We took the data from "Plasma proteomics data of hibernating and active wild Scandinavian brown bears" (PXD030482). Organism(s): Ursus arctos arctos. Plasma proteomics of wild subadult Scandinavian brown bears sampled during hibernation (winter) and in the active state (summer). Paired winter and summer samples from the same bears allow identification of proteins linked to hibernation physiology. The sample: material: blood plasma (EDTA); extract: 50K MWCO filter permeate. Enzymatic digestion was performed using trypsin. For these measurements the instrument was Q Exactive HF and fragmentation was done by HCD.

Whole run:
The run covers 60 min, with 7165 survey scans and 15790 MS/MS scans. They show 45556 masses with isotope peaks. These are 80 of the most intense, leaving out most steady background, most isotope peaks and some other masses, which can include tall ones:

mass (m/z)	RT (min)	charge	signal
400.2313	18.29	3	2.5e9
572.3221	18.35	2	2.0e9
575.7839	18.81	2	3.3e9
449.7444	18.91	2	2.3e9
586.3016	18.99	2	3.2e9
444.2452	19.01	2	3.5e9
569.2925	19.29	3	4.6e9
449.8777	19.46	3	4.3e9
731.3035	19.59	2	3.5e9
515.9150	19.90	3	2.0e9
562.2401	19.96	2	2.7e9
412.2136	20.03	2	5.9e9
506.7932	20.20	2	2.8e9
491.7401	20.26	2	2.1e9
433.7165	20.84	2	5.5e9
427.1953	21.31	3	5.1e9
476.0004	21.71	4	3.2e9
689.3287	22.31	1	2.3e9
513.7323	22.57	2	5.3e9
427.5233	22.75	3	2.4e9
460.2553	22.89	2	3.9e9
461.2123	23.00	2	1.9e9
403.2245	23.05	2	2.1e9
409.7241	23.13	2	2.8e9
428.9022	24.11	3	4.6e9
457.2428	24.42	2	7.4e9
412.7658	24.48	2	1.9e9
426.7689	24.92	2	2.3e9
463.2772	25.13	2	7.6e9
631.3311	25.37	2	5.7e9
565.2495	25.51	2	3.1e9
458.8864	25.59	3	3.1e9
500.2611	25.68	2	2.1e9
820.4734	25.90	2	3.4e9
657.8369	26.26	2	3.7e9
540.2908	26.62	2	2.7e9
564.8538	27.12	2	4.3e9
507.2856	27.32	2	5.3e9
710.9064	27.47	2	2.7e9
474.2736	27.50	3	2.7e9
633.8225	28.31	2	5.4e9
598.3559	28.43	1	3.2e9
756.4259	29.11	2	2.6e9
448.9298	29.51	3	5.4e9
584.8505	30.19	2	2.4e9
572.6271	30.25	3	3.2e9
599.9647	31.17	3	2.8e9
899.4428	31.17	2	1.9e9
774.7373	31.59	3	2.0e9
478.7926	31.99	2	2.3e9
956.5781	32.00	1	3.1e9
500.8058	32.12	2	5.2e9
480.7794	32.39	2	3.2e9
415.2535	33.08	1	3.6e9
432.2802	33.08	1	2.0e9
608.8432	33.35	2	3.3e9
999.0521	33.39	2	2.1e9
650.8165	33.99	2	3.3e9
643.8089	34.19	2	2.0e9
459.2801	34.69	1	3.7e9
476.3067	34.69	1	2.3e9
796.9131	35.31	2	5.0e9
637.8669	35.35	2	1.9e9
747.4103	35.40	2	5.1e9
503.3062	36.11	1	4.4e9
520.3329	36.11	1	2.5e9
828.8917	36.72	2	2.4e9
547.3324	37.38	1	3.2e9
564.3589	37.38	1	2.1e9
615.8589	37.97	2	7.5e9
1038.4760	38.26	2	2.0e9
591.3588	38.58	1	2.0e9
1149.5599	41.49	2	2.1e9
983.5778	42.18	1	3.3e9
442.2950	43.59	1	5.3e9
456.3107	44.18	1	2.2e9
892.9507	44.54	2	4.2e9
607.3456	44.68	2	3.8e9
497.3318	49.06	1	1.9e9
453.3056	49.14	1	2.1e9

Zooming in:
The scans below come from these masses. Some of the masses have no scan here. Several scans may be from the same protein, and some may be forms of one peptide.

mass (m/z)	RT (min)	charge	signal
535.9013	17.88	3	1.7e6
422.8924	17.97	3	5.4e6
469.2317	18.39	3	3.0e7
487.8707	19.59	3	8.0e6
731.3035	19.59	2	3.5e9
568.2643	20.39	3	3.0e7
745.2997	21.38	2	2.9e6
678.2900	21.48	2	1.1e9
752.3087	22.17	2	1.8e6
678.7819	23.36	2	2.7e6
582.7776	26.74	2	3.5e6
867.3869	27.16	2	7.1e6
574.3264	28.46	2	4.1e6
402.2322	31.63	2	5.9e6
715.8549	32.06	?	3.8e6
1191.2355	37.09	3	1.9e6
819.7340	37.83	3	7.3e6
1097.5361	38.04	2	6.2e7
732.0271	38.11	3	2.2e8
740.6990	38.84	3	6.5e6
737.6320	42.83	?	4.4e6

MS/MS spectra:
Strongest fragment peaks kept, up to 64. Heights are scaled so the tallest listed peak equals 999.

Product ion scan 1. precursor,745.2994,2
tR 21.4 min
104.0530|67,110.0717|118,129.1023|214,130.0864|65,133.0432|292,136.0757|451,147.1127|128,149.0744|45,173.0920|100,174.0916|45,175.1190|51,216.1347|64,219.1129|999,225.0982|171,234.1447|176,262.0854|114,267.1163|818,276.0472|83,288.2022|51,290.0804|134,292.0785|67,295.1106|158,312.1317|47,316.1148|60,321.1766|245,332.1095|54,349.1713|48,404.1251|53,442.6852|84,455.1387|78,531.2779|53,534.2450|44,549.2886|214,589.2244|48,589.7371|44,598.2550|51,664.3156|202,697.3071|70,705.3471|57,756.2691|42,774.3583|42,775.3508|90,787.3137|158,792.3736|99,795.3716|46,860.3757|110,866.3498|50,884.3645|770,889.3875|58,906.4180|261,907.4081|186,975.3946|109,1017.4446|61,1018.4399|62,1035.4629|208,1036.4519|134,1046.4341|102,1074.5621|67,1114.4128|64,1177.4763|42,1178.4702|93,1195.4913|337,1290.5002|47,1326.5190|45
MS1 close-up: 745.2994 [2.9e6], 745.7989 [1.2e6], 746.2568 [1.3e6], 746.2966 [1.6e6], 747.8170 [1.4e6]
What it could be:
* YMC[Carbamidomethyl]ENQDS[Formyl]ISSK: 60%
* YMC[Carbamidomethyl]ENQDSIS[Formyl]SK: 25%
Positional isomers that this scan does not fully resolve.
Peak labels for the first candidate: y1 (147.1127), y2 (234.1447), y3 (321.1766), y5 (549.2886), y6 (664.3156), y7 (792.3736), y8 (906.4180), y9 (1035.4629), y10 (1195.4913), y11 (1326.5190), b2 (295.1106), b3 (455.1387), y1-H2O (129.1023), y1-NH3 (130.0864), y2-H2O (216.1347), y5-H2O (531.2779), y7-H2O (774.3583), y7-NH3 (775.3508), y8-NH3 (889.3875), y9-H2O (1017.4446), y9-NH3 (1018.4399), y10-H2O (1177.4763), y10-NH3 (1178.4702), y10-NH3++ (589.7371), a2 (267.1163), int. C[Carbamidomethyl]E-CO (262.0854), int. C[Carbamidomethyl]E (290.0804), int. MC[Carbamidomethyl] (292.0785), int. C[Carbamidomethyl]EN (404.1251), Imm-M (104.0530), Imm-C(cam) (133.0432), Imm-Y (136.0757)

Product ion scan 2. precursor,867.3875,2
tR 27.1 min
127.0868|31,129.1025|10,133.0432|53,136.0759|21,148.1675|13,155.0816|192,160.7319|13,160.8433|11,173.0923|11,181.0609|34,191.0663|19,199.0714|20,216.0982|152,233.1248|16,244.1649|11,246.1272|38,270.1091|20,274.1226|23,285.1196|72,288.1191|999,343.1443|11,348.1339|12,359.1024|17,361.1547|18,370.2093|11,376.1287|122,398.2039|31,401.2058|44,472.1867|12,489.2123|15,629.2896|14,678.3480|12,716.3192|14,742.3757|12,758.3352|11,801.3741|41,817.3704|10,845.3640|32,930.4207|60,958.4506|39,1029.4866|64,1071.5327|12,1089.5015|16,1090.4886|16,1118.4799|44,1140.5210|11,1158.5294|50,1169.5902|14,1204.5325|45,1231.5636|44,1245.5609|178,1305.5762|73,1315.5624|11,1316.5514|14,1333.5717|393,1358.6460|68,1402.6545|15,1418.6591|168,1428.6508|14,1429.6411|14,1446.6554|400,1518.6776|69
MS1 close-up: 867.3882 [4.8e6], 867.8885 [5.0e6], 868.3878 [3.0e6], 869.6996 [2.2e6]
What it could be:
* SQC[Carbamidomethyl]LSEVERDELPGD: 99%
Peak labels: y2 (191.0663), y3 (288.1191), y4 (401.2058), y7 (801.3741), y8 (930.4207), y9 (1029.4866), y10 (1158.5294), y11 (1245.5609), y12 (1358.6460), y13 (1518.6776), b2 (216.0982), b3 (376.1287), b4 (489.2123), b9 (1089.5015), b10 (1204.5325), b11 (1333.5717), b12 (1446.6554), y3-H2O (270.1091), y10-H2O (1140.5210), b2-NH3 (199.0714), b3-NH3 (359.1024), b4-NH3 (472.1867), b11-H2O (1315.5624), b11-NH3 (1316.5514), b12-H2O (1428.6508), b12-NH3 (1429.6411), a3 (348.1339), a11 (1305.5762), a12 (1418.6591), int. PG-CO (127.0868), int. PG (155.0816), int. C[Carbamidomethyl]L-CO (246.1272), int. C[Carbamidomethyl]L (274.1226), int. C[Carbamidomethyl]LS-H2O (343.1443), int. C[Carbamidomethyl]LS (361.1547), Imm-C(cam) (133.0432)

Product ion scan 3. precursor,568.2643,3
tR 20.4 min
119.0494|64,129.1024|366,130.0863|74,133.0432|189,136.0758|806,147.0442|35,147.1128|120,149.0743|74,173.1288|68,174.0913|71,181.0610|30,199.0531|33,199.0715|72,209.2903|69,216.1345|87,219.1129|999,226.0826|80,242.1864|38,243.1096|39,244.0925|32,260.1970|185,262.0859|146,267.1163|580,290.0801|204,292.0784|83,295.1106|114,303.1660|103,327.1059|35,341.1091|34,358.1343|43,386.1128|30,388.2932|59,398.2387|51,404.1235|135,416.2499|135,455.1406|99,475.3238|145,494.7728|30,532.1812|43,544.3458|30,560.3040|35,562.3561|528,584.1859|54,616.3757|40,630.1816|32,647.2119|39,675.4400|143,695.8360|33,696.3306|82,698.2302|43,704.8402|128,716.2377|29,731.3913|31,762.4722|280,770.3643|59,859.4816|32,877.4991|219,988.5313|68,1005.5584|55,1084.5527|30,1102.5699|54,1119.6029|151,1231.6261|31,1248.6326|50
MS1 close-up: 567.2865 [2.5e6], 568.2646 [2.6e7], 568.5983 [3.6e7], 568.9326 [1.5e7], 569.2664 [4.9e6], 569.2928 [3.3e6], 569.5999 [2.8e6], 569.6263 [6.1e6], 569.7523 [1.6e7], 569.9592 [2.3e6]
What it could be:
* YMC[Carbamidomethyl]ENQDSISSKLK: 99%
Peak labels: y1 (147.1128), y2 (260.1970), y3 (388.2932), y4 (475.3238), y5 (562.3561), y6 (675.4400), y7 (762.4722), y8 (877.4991), y9 (1005.5584), y10 (1119.6029), y10++ (560.3040), y11 (1248.6326), y12++ (704.8402), y13++ (770.3643), b2 (295.1106), b3 (455.1406), b4 (584.1859), b5 (698.2302), y1-H2O (129.1024), y1-NH3 (130.0863), y2-H2O (242.1864), y5-H2O (544.3458), y8-H2O (859.4816), y9-NH3 (988.5313), y9-NH3++ (494.7728), y10-NH3 (1102.5699), y11-NH3 (1231.6261), y12-H2O++ (695.8360), y12-NH3++ (696.3306), a2 (267.1163), int. SK (216.1345), int. EN-H2O (226.0826), int. NQ (243.1096), int. EN (244.0925), int. C[Carbamidomethyl]E-CO (262.0859), int. C[Carbamidomethyl]E (290.0801), int. MC[Carbamidomethyl] (292.0784), int. SSK (303.1660), int. NQD (358.1343), int. C[Carbamidomethyl]EN-H2O (386.1128), int. C[Carbamidomethyl]EN (404.1235), int. ISSK (416.2499), int. C[Carbamidomethyl]ENQ (532.1812), Imm-C(cam) (133.0432), Imm-Y (136.0758)

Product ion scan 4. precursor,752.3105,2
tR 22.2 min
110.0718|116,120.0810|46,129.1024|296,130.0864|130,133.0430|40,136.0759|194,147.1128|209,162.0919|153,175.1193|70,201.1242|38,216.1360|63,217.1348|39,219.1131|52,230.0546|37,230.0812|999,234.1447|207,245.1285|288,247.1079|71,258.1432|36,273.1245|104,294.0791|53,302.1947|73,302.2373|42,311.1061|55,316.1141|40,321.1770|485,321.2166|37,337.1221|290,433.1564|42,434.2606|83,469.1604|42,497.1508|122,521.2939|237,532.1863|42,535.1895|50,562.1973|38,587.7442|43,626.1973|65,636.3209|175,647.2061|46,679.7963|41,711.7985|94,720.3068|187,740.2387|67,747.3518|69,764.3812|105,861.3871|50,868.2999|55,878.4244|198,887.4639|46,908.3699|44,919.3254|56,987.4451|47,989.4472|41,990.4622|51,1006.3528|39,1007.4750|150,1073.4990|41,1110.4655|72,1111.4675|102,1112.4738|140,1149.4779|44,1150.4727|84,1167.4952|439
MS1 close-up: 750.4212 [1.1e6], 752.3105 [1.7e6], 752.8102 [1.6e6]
What it could be:
* [Delta:H(2)C(2)]-YM[Oxidation]C[Carbamidomethyl]ENQDSISSK: 85%
Peak labels: y1 (147.1128), y2 (234.1447), y3 (321.1770), y4 (434.2606), y5 (521.2939), y6 (636.3209), y7 (764.3812), y8 (878.4244), y9 (1007.4750), y10 (1167.4952), b2 (337.1221), b3 (497.1508), b4 (626.1973), b5 (740.2387), b6 (868.2999), y1-H2O (129.1024), y1-NH3 (130.0864), y2-H2O (216.1360), y7-NH3 (747.3518), y8-NH3 (861.3871), y9-H2O (989.4472), y10-H2O (1149.4779), y10-NH3 (1150.4727), b2-CH4SO (273.1245), b3-CH4SO (433.1564), b4-CH4SO (562.1973), b7-CH4SO (919.3254), b8-CH4SO (1006.3528), a1 (162.0919), a3 (469.1604), prec-CH4SO++ (720.3068), int. SI (201.1242), int. C[Carbamidomethyl]ENQ (532.1863), Imm-C(cam) (133.0430), Imm-Y (136.0759)

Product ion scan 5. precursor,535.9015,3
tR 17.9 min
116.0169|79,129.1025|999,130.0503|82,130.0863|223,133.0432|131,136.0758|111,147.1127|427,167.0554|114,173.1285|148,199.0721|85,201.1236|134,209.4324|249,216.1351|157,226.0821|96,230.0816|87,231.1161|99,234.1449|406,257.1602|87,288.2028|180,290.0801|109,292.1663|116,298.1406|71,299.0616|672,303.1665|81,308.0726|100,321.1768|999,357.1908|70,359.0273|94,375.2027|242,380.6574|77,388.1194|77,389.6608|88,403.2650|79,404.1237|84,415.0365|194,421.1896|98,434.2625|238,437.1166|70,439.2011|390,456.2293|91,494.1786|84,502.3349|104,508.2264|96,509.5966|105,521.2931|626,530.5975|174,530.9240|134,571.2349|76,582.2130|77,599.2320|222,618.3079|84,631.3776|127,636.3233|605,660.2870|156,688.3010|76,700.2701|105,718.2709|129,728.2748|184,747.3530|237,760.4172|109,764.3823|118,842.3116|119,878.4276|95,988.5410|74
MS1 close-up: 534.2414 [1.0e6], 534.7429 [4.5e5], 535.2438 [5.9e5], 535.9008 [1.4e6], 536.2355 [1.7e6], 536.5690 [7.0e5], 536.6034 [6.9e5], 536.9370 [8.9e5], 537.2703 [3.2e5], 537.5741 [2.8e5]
Compared with scan 4, the neutral mass is about 102.08 Da heavier. Shared peaks include scan 4's y1, y2, y3, y4, y5, y6, y7 and y8. Moved by the same mass: scan 4's b2 to 439.2011 (b3 here), b3 to 599.2320 (b4 here), b4 to 728.2748 (b5 here), b5 to 842.3116 (b6 here).
What it could be:
* KYM[Oxidation]C[Carbamidomethyl]ENQDSISSK: 99%
Peak labels: y1 (147.1127), y2 (234.1449), y3 (321.1768), y4 (434.2625), y5 (521.2931), y6 (636.3233), y7 (764.3823), y8 (878.4276), b2 (292.1663), b3 (439.2011), b4 (599.2320), b5 (728.2748), b6 (842.3116), y1-H2O (129.1025), y1-NH3 (130.0863), y2-H2O (216.1351), y3-H2O (303.1665), y6-H2O (618.3079), y7-NH3 (747.3530), b3-CH4SO (375.2027), b3-H2O (421.1896), a4 (571.2349), int. SI-CO (173.1285), int. SI (201.1236), int. C[Carbamidomethyl]E (290.0801), int. M[Oxidation]C[Carbamidomethyl] (308.0726), int. C[Carbamidomethyl]EN (404.1237), int. M[Oxidation]C[Carbamidomethyl]E (437.1166), Imm-C(cam) (133.0432), Imm-Y (136.0758)

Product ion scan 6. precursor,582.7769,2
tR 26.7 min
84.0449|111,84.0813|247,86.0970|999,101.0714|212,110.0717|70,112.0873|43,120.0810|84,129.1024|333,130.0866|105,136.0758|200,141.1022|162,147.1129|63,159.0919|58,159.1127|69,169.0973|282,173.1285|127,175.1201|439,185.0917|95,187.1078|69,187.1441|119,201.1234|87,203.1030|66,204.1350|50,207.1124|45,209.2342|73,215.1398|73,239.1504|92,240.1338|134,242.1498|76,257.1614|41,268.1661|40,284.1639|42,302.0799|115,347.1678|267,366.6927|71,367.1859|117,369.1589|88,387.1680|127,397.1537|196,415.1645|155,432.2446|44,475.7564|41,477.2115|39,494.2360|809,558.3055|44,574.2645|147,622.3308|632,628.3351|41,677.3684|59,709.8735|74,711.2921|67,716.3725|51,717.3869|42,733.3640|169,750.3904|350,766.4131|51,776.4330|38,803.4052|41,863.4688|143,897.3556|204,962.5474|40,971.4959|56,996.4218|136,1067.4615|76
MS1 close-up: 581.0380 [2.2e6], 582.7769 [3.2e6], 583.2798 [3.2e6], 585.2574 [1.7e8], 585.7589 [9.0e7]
What it could be:
* C[Pyro-carbamidomethyl]ASLQKFGDR: 75%
Peak labels: y1 (175.1201), y3 (347.1678), y4 (494.2360), y5 (622.3308), y6 (750.3904), y7 (863.4688), y7++ (432.2446), y8++ (475.7564), b3 (302.0799), b4 (415.1645), y4-NH3 (477.2115), y6-NH3 (733.3640), y6-H2O++ (366.6927), y6-NH3++ (367.1859), b4-H2O (397.1537), a4 (387.1680), prec-NH3++ (574.2645), int. SL-CO (173.1285), int. SL (201.1234), int. LQ (242.1498), int. QK (257.1614), Imm-Q-NH3 (84.0449), Imm-K-NH3 (84.0813), Imm-L/I (86.0970), Imm-Q (101.0714), Imm-R-NH3 (112.0873), Imm-F (120.0810)

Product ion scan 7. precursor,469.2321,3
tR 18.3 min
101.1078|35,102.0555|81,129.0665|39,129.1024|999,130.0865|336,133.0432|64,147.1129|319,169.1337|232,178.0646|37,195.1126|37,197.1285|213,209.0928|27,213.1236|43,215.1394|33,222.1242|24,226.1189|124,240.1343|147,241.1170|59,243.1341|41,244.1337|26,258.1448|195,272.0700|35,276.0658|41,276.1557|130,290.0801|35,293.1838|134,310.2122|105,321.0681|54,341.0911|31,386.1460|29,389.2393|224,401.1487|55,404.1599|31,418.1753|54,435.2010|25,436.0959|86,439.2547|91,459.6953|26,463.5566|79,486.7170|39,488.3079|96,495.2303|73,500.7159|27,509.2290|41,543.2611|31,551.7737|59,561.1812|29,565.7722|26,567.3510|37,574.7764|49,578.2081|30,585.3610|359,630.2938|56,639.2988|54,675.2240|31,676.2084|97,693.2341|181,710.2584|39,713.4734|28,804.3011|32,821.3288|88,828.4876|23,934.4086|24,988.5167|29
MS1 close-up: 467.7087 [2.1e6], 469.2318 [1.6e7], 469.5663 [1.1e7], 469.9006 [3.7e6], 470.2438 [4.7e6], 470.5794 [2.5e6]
What it could be:
* KEC[Carbamidomethyl]C[Carbamidomethyl]DKPVLEK: 99%
Peak labels: y1 (147.1129), y2 (276.1557), y3 (389.2393), y4 (488.3079), y5 (585.3610), y5++ (293.1838), y7 (828.4876), y8 (988.5167), y9++ (574.7764), y10++ (639.2988), b2 (258.1448), b3 (418.1753), b4 (578.2081), b5 (693.2341), b6 (821.3288), b7++ (459.6953), b8++ (509.2290), b9++ (565.7722), b10++ (630.2938), y1-H2O (129.1024), y1-NH3 (130.0865), y5-H2O (567.3510), b2-H2O (240.1343), b2-NH3 (241.1170), b3-NH3 (401.1487), b4-NH3 (561.1812), b5-H2O (675.2240), b5-NH3 (676.2084), b6-NH3 (804.3011), b8-NH3++ (500.7159), a1 (101.1078), prec-NH3+++ (463.5566), int. PV-CO (169.1337), int. PV (197.1285), int. LE-CO (215.1394), int. LE (243.1341), int. EC[Carbamidomethyl]-H2O (272.0700), int. C[Carbamidomethyl]D (276.0658), int. EC[Carbamidomethyl] (290.0801), int. PVL (310.2122), int. C[Carbamidomethyl]C[Carbamidomethyl] (321.0681), int. C[Carbamidomethyl]DK (404.1599), int. C[Carbamidomethyl]C[Carbamidomethyl]D (436.0959), int. PVLE (439.2547), Imm-E (102.0555), Imm-C(cam) (133.0432)

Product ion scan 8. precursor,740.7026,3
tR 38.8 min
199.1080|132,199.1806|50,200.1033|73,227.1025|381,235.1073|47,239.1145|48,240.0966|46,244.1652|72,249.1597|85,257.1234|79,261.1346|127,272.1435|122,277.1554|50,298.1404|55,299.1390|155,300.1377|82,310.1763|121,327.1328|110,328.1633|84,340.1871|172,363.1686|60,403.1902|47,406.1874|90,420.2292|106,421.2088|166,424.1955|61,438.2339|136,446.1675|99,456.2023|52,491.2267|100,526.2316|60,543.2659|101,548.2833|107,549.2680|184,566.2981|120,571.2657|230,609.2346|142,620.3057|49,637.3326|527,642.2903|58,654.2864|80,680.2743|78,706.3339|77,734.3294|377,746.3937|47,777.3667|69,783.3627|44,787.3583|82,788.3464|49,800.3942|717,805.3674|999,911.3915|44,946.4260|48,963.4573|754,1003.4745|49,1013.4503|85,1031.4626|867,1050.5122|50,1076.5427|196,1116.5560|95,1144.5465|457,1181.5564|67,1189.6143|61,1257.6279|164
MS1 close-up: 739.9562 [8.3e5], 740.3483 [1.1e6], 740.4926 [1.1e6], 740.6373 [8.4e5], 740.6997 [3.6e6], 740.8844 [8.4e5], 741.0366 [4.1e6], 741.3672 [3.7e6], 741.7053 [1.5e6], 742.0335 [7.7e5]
What it could be:
* [Delta:H(2)C(2)]-HPYFYAPELLYYAQQYK: 50%
Peak labels: y2 (310.1763), y3 (438.2339), y4 (566.2981), y5 (637.3326), y6 (800.3942), y7 (963.4573), y8 (1076.5427), b2 (261.1346), b3 (424.1955), b4 (571.2657), b5 (734.3294), b6 (805.3674), b6++ (403.1902), b8 (1031.4626), b9 (1144.5465), b10 (1257.6279), y3-NH3 (421.2088), y4-H2O (548.2833), y4-NH3 (549.2680), y5-NH3 (620.3057), y6-NH3 (783.3627), y7-NH3 (946.4260), b3-H2O (406.1874), b6-H2O (787.3583), b8-H2O (1013.4503), a5 (706.3339), a6 (777.3667), a8 (1003.4745), a9 (1116.5560), int. PE-CO (199.1080), int. AQ (200.1033), int. PE (227.1025), int. YA (235.1073), int. LY-CO (249.1597), int. QQ (257.1234), int. LY (277.1554), int. APE (298.1404), int. YY-CO (299.1390), int. YY (327.1328), int. AQQ (328.1633), int. PEL (340.1871), int. YAQ (363.1686), int. YAQQ (491.2267), int. YYAQ (526.2316), int. PYFYA (642.2903)

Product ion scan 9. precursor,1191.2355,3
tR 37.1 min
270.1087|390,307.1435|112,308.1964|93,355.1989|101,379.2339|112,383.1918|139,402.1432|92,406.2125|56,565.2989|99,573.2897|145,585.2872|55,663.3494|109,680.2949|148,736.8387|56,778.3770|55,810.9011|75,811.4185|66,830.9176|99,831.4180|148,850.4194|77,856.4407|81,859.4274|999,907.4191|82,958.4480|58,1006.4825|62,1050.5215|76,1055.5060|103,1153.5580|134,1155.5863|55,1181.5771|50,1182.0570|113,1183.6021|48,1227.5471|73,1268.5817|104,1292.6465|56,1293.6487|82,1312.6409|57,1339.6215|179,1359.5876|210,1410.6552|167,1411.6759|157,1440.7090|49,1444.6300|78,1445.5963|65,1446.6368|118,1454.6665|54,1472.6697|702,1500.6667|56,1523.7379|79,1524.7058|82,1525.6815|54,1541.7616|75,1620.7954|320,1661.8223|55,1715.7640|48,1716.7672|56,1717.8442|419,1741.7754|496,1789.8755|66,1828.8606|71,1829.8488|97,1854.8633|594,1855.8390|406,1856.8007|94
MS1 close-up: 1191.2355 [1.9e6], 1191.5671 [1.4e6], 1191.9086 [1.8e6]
What it could be:
* [Delta:H(2)C(2)]-SQC[Carbamidomethyl]LSEVERDELPGDLPPLAADFVEDKEVC[Carbamidomethyl]K: 40%
Peak labels: y2 (307.1435), y3 (406.2125), y5 (663.3494), y6 (778.3770), y7 (907.4191), y8 (1006.4825), y9 (1153.5580), y10 (1268.5817), y11 (1339.6215), y12 (1410.6552), y13 (1523.7379), y14 (1620.7954), y14++ (810.9011), y15 (1717.8442), y15++ (859.4274), y19++ (1050.5215), b3 (402.1432), b11 (1359.5876), b11++ (680.2949), b12 (1472.6697), b12++ (736.8387), b15 (1741.7754), b16 (1854.8633), y15-H2O++ (850.4194), b12-H2O (1454.6665), int. PGD (270.1087), int. LPP (308.1964), int. PPLA (379.2339), int. LPGD (383.1918), int. PPLAAD (565.2989)

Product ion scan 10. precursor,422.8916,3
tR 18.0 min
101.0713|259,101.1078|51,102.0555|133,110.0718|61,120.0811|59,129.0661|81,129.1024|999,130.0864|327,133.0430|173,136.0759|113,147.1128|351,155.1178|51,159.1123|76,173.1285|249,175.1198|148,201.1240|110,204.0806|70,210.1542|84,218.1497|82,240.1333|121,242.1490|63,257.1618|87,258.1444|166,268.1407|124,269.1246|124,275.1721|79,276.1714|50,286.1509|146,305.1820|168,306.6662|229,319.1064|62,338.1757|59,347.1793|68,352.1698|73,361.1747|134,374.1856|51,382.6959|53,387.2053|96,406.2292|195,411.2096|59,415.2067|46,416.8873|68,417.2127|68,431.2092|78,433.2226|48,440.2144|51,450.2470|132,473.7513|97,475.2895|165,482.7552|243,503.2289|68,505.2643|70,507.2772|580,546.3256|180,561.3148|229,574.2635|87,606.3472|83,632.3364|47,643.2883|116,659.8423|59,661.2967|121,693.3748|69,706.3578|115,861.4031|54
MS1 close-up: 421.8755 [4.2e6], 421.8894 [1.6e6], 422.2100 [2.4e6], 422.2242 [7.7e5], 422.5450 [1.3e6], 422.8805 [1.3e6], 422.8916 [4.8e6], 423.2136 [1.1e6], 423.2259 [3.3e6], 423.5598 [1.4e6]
What it could be:
* ERFKC[Carbamidomethyl]ASLQK: 99%
Peak labels: y1 (147.1128), y2 (275.1721), y4 (475.2895), y5 (546.3256), y6 (706.3578), b2 (286.1509), b3 (433.2226), b4 (561.3148), b5++ (361.1747), b7++ (440.2144), y1-H2O (129.1024), y1-NH3 (130.0864), y2-H2O (257.1618), y2-NH3 (258.1444), y8-NH3++ (482.7552), b2-H2O (268.1407), b2-NH3 (269.1246), b3-H2O (415.2067), b5-H2O++ (352.1698), b7-H2O (861.4031), b7-H2O++ (431.2092), a1 (102.0555), prec-H2O+++ (416.8873), prec-NH3+++ (417.2127), int. C[Carbamidomethyl]AS (319.1064), Imm-Q (101.0713), Imm-K (101.1078), Imm-F (120.0811), Imm-C(cam) (133.0430)

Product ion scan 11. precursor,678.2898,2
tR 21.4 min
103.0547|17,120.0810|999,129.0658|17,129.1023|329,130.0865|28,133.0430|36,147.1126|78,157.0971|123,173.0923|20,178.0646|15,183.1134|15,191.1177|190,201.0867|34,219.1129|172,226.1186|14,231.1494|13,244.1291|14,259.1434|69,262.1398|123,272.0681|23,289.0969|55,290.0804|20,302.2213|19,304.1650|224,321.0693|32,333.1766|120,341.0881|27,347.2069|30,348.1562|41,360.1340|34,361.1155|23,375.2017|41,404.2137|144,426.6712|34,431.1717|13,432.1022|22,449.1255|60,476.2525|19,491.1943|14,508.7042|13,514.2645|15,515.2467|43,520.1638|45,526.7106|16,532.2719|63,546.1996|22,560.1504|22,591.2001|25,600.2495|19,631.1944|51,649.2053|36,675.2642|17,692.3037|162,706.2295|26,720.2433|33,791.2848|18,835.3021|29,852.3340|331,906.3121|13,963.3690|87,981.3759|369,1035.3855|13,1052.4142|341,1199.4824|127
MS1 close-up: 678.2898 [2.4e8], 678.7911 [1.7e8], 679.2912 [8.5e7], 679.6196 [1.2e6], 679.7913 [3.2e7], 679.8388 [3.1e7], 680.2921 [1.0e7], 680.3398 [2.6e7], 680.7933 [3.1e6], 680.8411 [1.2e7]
What it could be:
* GVFAEC[Carbamidomethyl]C[Carbamidomethyl]QAADK: 99%
Peak labels: y1 (147.1126), y2 (262.1398), y3 (333.1766), y4 (404.2137), y5 (532.2719), y6 (692.3037), y7 (852.3340), y7++ (426.6712), y8 (981.3759), y8++ (491.1943), y9 (1052.4142), y9++ (526.7106), y10 (1199.4824), y10++ (600.2495), b2 (157.0971), b3 (304.1650), b4 (375.2017), y1-NH3 (130.0865), y2-H2O (244.1291), y5-H2O (514.2645), y5-NH3 (515.2467), y7-NH3 (835.3021), y8-H2O (963.3690), y9-NH3 (1035.3855), a2 (129.1023), a4 (347.2069), int. AE-CO (173.0923), int. FA-CO (191.1177), int. AE (201.0867), int. FA (219.1129), int. EC[Carbamidomethyl]-H2O (272.0681), int. C[Carbamidomethyl]Q (289.0969), int. EC[Carbamidomethyl] (290.0804), int. C[Carbamidomethyl]C[Carbamidomethyl] (321.0693), int. FAE (348.1562), int. C[Carbamidomethyl]QA (360.1340), int. AEC[Carbamidomethyl] (361.1155), int. C[Carbamidomethyl]QAA (431.1717), int. C[Carbamidomethyl]C[Carbamidomethyl]Q (449.1255), int. C[Carbamidomethyl]C[Carbamidomethyl]QA (520.1638), Imm-F (120.0810), Imm-C(cam) (133.0430)

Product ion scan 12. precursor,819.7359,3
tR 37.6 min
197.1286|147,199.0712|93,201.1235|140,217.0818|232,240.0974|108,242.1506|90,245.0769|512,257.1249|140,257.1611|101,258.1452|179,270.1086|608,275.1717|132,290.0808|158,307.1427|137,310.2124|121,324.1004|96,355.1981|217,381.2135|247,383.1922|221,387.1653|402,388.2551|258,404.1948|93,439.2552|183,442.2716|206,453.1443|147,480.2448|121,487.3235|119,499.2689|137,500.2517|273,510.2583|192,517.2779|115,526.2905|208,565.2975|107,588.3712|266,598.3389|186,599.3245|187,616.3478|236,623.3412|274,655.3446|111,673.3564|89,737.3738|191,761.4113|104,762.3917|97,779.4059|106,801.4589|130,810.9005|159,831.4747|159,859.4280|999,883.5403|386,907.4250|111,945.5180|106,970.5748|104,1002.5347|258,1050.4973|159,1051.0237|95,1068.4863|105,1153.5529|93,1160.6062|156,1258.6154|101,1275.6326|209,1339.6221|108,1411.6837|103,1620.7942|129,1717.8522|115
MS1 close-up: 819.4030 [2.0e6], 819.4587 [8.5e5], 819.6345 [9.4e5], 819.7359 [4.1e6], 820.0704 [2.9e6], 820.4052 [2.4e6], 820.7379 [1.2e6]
What it could be:
* QQFLVYC[Carbamidomethyl]EIDGTGNGWTVLQK picked at isotope +1: 90%
Peak labels: y2 (275.1717), y3 (388.2551), y4 (487.3235), y5 (588.3712), y7 (831.4747), y8 (945.5180), y9 (1002.5347), y11 (1160.6062), y12 (1275.6326), b2 (257.1249), b3 (404.1948), b4 (517.2779), b5 (616.3478), b6 (779.4059), b8 (1068.4863), y2-H2O (257.1611), y2-NH3 (258.1452), y12-NH3 (1258.6154), b2-NH3 (240.0974), b3-NH3 (387.1653), b4-H2O (499.2689), b4-NH3 (500.2517), b5-H2O (598.3389), b5-NH3 (599.3245), b6-NH3 (762.3917), int. YC[Carbamidomethyl]E (453.1443)

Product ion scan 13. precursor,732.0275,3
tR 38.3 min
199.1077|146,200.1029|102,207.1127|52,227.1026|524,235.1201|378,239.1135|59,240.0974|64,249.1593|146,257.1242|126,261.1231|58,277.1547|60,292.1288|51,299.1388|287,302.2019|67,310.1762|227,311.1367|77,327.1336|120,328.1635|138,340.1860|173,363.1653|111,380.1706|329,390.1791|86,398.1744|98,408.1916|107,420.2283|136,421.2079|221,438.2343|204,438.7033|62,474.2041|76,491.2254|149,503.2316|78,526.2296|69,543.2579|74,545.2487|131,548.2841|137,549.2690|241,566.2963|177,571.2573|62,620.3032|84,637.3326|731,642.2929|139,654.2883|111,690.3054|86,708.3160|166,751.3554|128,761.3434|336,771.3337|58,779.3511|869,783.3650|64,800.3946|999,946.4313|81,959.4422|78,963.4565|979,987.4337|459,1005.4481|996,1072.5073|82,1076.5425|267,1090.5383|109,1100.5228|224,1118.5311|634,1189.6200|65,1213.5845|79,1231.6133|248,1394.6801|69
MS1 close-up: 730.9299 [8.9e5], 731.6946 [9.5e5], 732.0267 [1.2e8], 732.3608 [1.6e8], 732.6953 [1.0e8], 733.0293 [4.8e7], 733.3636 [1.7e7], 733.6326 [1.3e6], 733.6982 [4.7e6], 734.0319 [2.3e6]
What it could be:
* HPYFYAPELLYYAQQYK: 99%
Peak labels: y2 (310.1762), y3 (438.2343), y4 (566.2963), y5 (637.3326), y6 (800.3946), y7 (963.4565), y8 (1076.5425), y9 (1189.6200), b2 (235.1201), b4 (545.2487), b5 (708.3160), b6 (779.3511), b6++ (390.1791), b7++ (438.7033), b8 (1005.4481), b8++ (503.2316), b9 (1118.5311), b10 (1231.6133), b11 (1394.6801), y3-NH3 (421.2079), y4-H2O (548.2841), y4-NH3 (549.2690), y5-NH3 (620.3032), y6-NH3 (783.3650), y7-NH3 (946.4313), b3-H2O (380.1706), b5-H2O (690.3054), b6-H2O (761.3434), b8-H2O (987.4337), b9-H2O (1100.5228), a6 (751.3554), a9 (1090.5383), int. PE-CO (199.1077), int. AQ (200.1029), int. PE (227.1026), int. LY-CO (249.1593), int. QQ (257.1242), int. PY (261.1231), int. LY (277.1547), int. QY (292.1288), int. YY-CO (299.1388), int. YF (311.1367), int. YY (327.1336), int. AQQ (328.1635), int. PEL (340.1860), int. YAQ (363.1653), int. YYA (398.1744), int. PYF (408.1916), int. YFY (474.2041), int. YAQQ (491.2254), int. YYAQ (526.2296), int. PYFY (571.2573), int. PYFYA (642.2929)

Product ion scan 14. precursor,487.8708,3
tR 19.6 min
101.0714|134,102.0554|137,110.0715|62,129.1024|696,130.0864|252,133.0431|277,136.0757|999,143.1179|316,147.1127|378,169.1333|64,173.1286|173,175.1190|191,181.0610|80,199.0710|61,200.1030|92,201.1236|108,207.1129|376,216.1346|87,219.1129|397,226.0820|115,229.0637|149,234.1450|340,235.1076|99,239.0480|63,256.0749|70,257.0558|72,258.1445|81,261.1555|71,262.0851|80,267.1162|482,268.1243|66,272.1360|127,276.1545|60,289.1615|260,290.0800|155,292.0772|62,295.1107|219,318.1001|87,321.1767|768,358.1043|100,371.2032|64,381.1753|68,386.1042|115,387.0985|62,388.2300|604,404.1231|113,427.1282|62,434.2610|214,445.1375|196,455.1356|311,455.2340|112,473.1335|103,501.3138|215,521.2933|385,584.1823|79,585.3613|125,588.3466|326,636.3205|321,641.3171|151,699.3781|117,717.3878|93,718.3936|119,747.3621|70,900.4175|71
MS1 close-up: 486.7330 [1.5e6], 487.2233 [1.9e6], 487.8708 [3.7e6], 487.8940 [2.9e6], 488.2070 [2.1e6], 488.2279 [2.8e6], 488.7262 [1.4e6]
Relative to scan 3, the neutral mass is about 241.18 Da lighter. The peaks in common include that scan's b2, b4 and y1. Moved by the same mass: that scan's y4 to 234.1450 (y2 here), y5 to 321.1767 (y3 here), y6 to 434.2610 (y4 here), y7 to 521.2933 (y5 here), y8 to 636.3205 (y6 here).
What it could be:
* YMC[Carbamidomethyl]ENQDSISSK: 99%
Peak labels: y1 (147.1127), y2 (234.1450), y3 (321.1767), y4 (434.2610), y5 (521.2933), y6 (636.3205), b2 (295.1107), b4 (584.1823), y1-H2O (129.1024), y1-NH3 (130.0864), y2-H2O (216.1346), a2 (267.1162), int. C[Carbamidomethyl]EN (404.1231), Imm-Q (101.0714), Imm-E (102.0554), Imm-C(cam) (133.0431), Imm-Y (136.0757)

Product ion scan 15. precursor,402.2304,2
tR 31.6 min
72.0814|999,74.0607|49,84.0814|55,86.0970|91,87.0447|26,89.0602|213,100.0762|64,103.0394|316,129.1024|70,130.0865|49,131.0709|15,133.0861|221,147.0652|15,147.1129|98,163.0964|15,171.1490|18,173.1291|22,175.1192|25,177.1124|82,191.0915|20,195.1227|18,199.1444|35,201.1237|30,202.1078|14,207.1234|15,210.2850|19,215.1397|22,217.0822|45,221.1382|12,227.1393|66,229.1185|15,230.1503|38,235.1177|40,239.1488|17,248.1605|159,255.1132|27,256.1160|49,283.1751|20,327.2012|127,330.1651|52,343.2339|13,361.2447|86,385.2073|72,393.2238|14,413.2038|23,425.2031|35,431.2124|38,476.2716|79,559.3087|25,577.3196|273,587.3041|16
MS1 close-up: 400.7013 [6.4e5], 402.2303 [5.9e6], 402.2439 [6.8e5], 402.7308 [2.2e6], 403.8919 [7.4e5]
What it could be:
* [Formyl]-VVTDLTK: 85%
Peak labels: y1 (147.1129), y2 (248.1605), y3 (361.2447), y4 (476.2716), y5 (577.3196), b2 (227.1393), y1-H2O (129.1024), y1-NH3 (130.0865), y2-H2O (230.1503), y3-H2O (343.2339), y5-H2O (559.3087), b4-H2O (425.2031), a1 (100.0762), a2 (199.1444), prec-H2O++ (393.2238), int. VT-CO (173.1291), int. VT (201.1237), int. LT (215.1397), int. TD (217.0822), int. DL (229.1185), int. TDL (330.1651), int. TDLT (431.2124), Imm-V (72.0814), Imm-T (74.0607), Imm-K-NH3 (84.0814), Imm-L/I (86.0970)

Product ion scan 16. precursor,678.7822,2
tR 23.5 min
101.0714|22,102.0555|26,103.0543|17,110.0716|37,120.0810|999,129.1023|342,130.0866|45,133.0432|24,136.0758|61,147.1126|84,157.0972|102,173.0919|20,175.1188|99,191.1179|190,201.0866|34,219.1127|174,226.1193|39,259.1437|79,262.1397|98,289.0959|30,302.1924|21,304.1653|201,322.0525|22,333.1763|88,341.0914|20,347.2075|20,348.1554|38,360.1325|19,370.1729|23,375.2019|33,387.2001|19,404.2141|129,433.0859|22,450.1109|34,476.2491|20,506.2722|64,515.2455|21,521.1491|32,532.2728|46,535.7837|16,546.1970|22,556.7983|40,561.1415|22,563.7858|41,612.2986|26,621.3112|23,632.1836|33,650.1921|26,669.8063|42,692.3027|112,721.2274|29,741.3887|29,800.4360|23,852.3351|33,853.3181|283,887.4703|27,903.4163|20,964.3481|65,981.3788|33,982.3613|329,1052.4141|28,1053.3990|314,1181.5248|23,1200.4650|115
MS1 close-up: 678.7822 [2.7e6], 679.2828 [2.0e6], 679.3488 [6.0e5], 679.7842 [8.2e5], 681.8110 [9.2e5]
What it could be: no reliable match

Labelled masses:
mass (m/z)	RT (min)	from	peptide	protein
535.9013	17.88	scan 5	KYM[Oxidation]C[Carbamidomethyl]ENQDSISSK	ALB
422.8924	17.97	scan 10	ERFKC[Carbamidomethyl]ASLQK	ALB
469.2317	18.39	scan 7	KEC[Carbamidomethyl]C[Carbamidomethyl]DKPVLEK	ALB
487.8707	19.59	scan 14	YMC[Carbamidomethyl]ENQDSISSK	ALB
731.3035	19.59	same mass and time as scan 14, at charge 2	YMC[Carbamidomethyl]ENQDSISSK	ALB
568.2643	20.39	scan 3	YMC[Carbamidomethyl]ENQDSISSKLK	ALB
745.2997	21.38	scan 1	YMC[Carbamidomethyl]ENQDS[Formyl]ISSK (site uncertain)	ALB
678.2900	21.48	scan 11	GVFAEC[Carbamidomethyl]C[Carbamidomethyl]QAADK	ALB
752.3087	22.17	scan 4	[Delta:H(2)C(2)]-YM[Oxidation]C[Carbamidomethyl]ENQDSISSK	ALB
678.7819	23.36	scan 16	not assigned	-
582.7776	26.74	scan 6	C[Pyro-carbamidomethyl]ASLQKFGDR (uncertain)	ALB, if the peptide is right
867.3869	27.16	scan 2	SQC[Carbamidomethyl]LSEVERDELPGD	ALB
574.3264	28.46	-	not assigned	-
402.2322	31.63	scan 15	[Formyl]-VVTDLTK	ALB
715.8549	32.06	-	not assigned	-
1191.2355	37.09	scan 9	[Delta:H(2)C(2)]-SQC[Carbamidomethyl]LSEVERDELPGDLPPLAADFVEDKEVC[Carbamidomethyl]K (only a guess)	ALB, if the peptide is right
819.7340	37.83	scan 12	QQFLVYC[Carbamidomethyl]EIDGTGNGWTVLQK picked at isotope +1	FGG
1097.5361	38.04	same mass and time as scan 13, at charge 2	HPYFYAPELLYYAQQYK	ALB
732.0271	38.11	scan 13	HPYFYAPELLYYAQQYK	ALB
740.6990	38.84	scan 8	[Delta:H(2)C(2)]-HPYFYAPELLYYAQQYK (only a guess)	ALB, if the peptide is right
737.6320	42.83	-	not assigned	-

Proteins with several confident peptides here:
- Scans 1, 2, 3, 4, 5, 7, 10, 11, 13, 14 and 15: 9 peptides of Albumin (ALB, A0A384C9B0, Ursus maritimus). These scans cover residues 170-198, 220-229, 258-264 and 286-325 of its 608 residues. Scans 6, 8 and 9 may belong here too.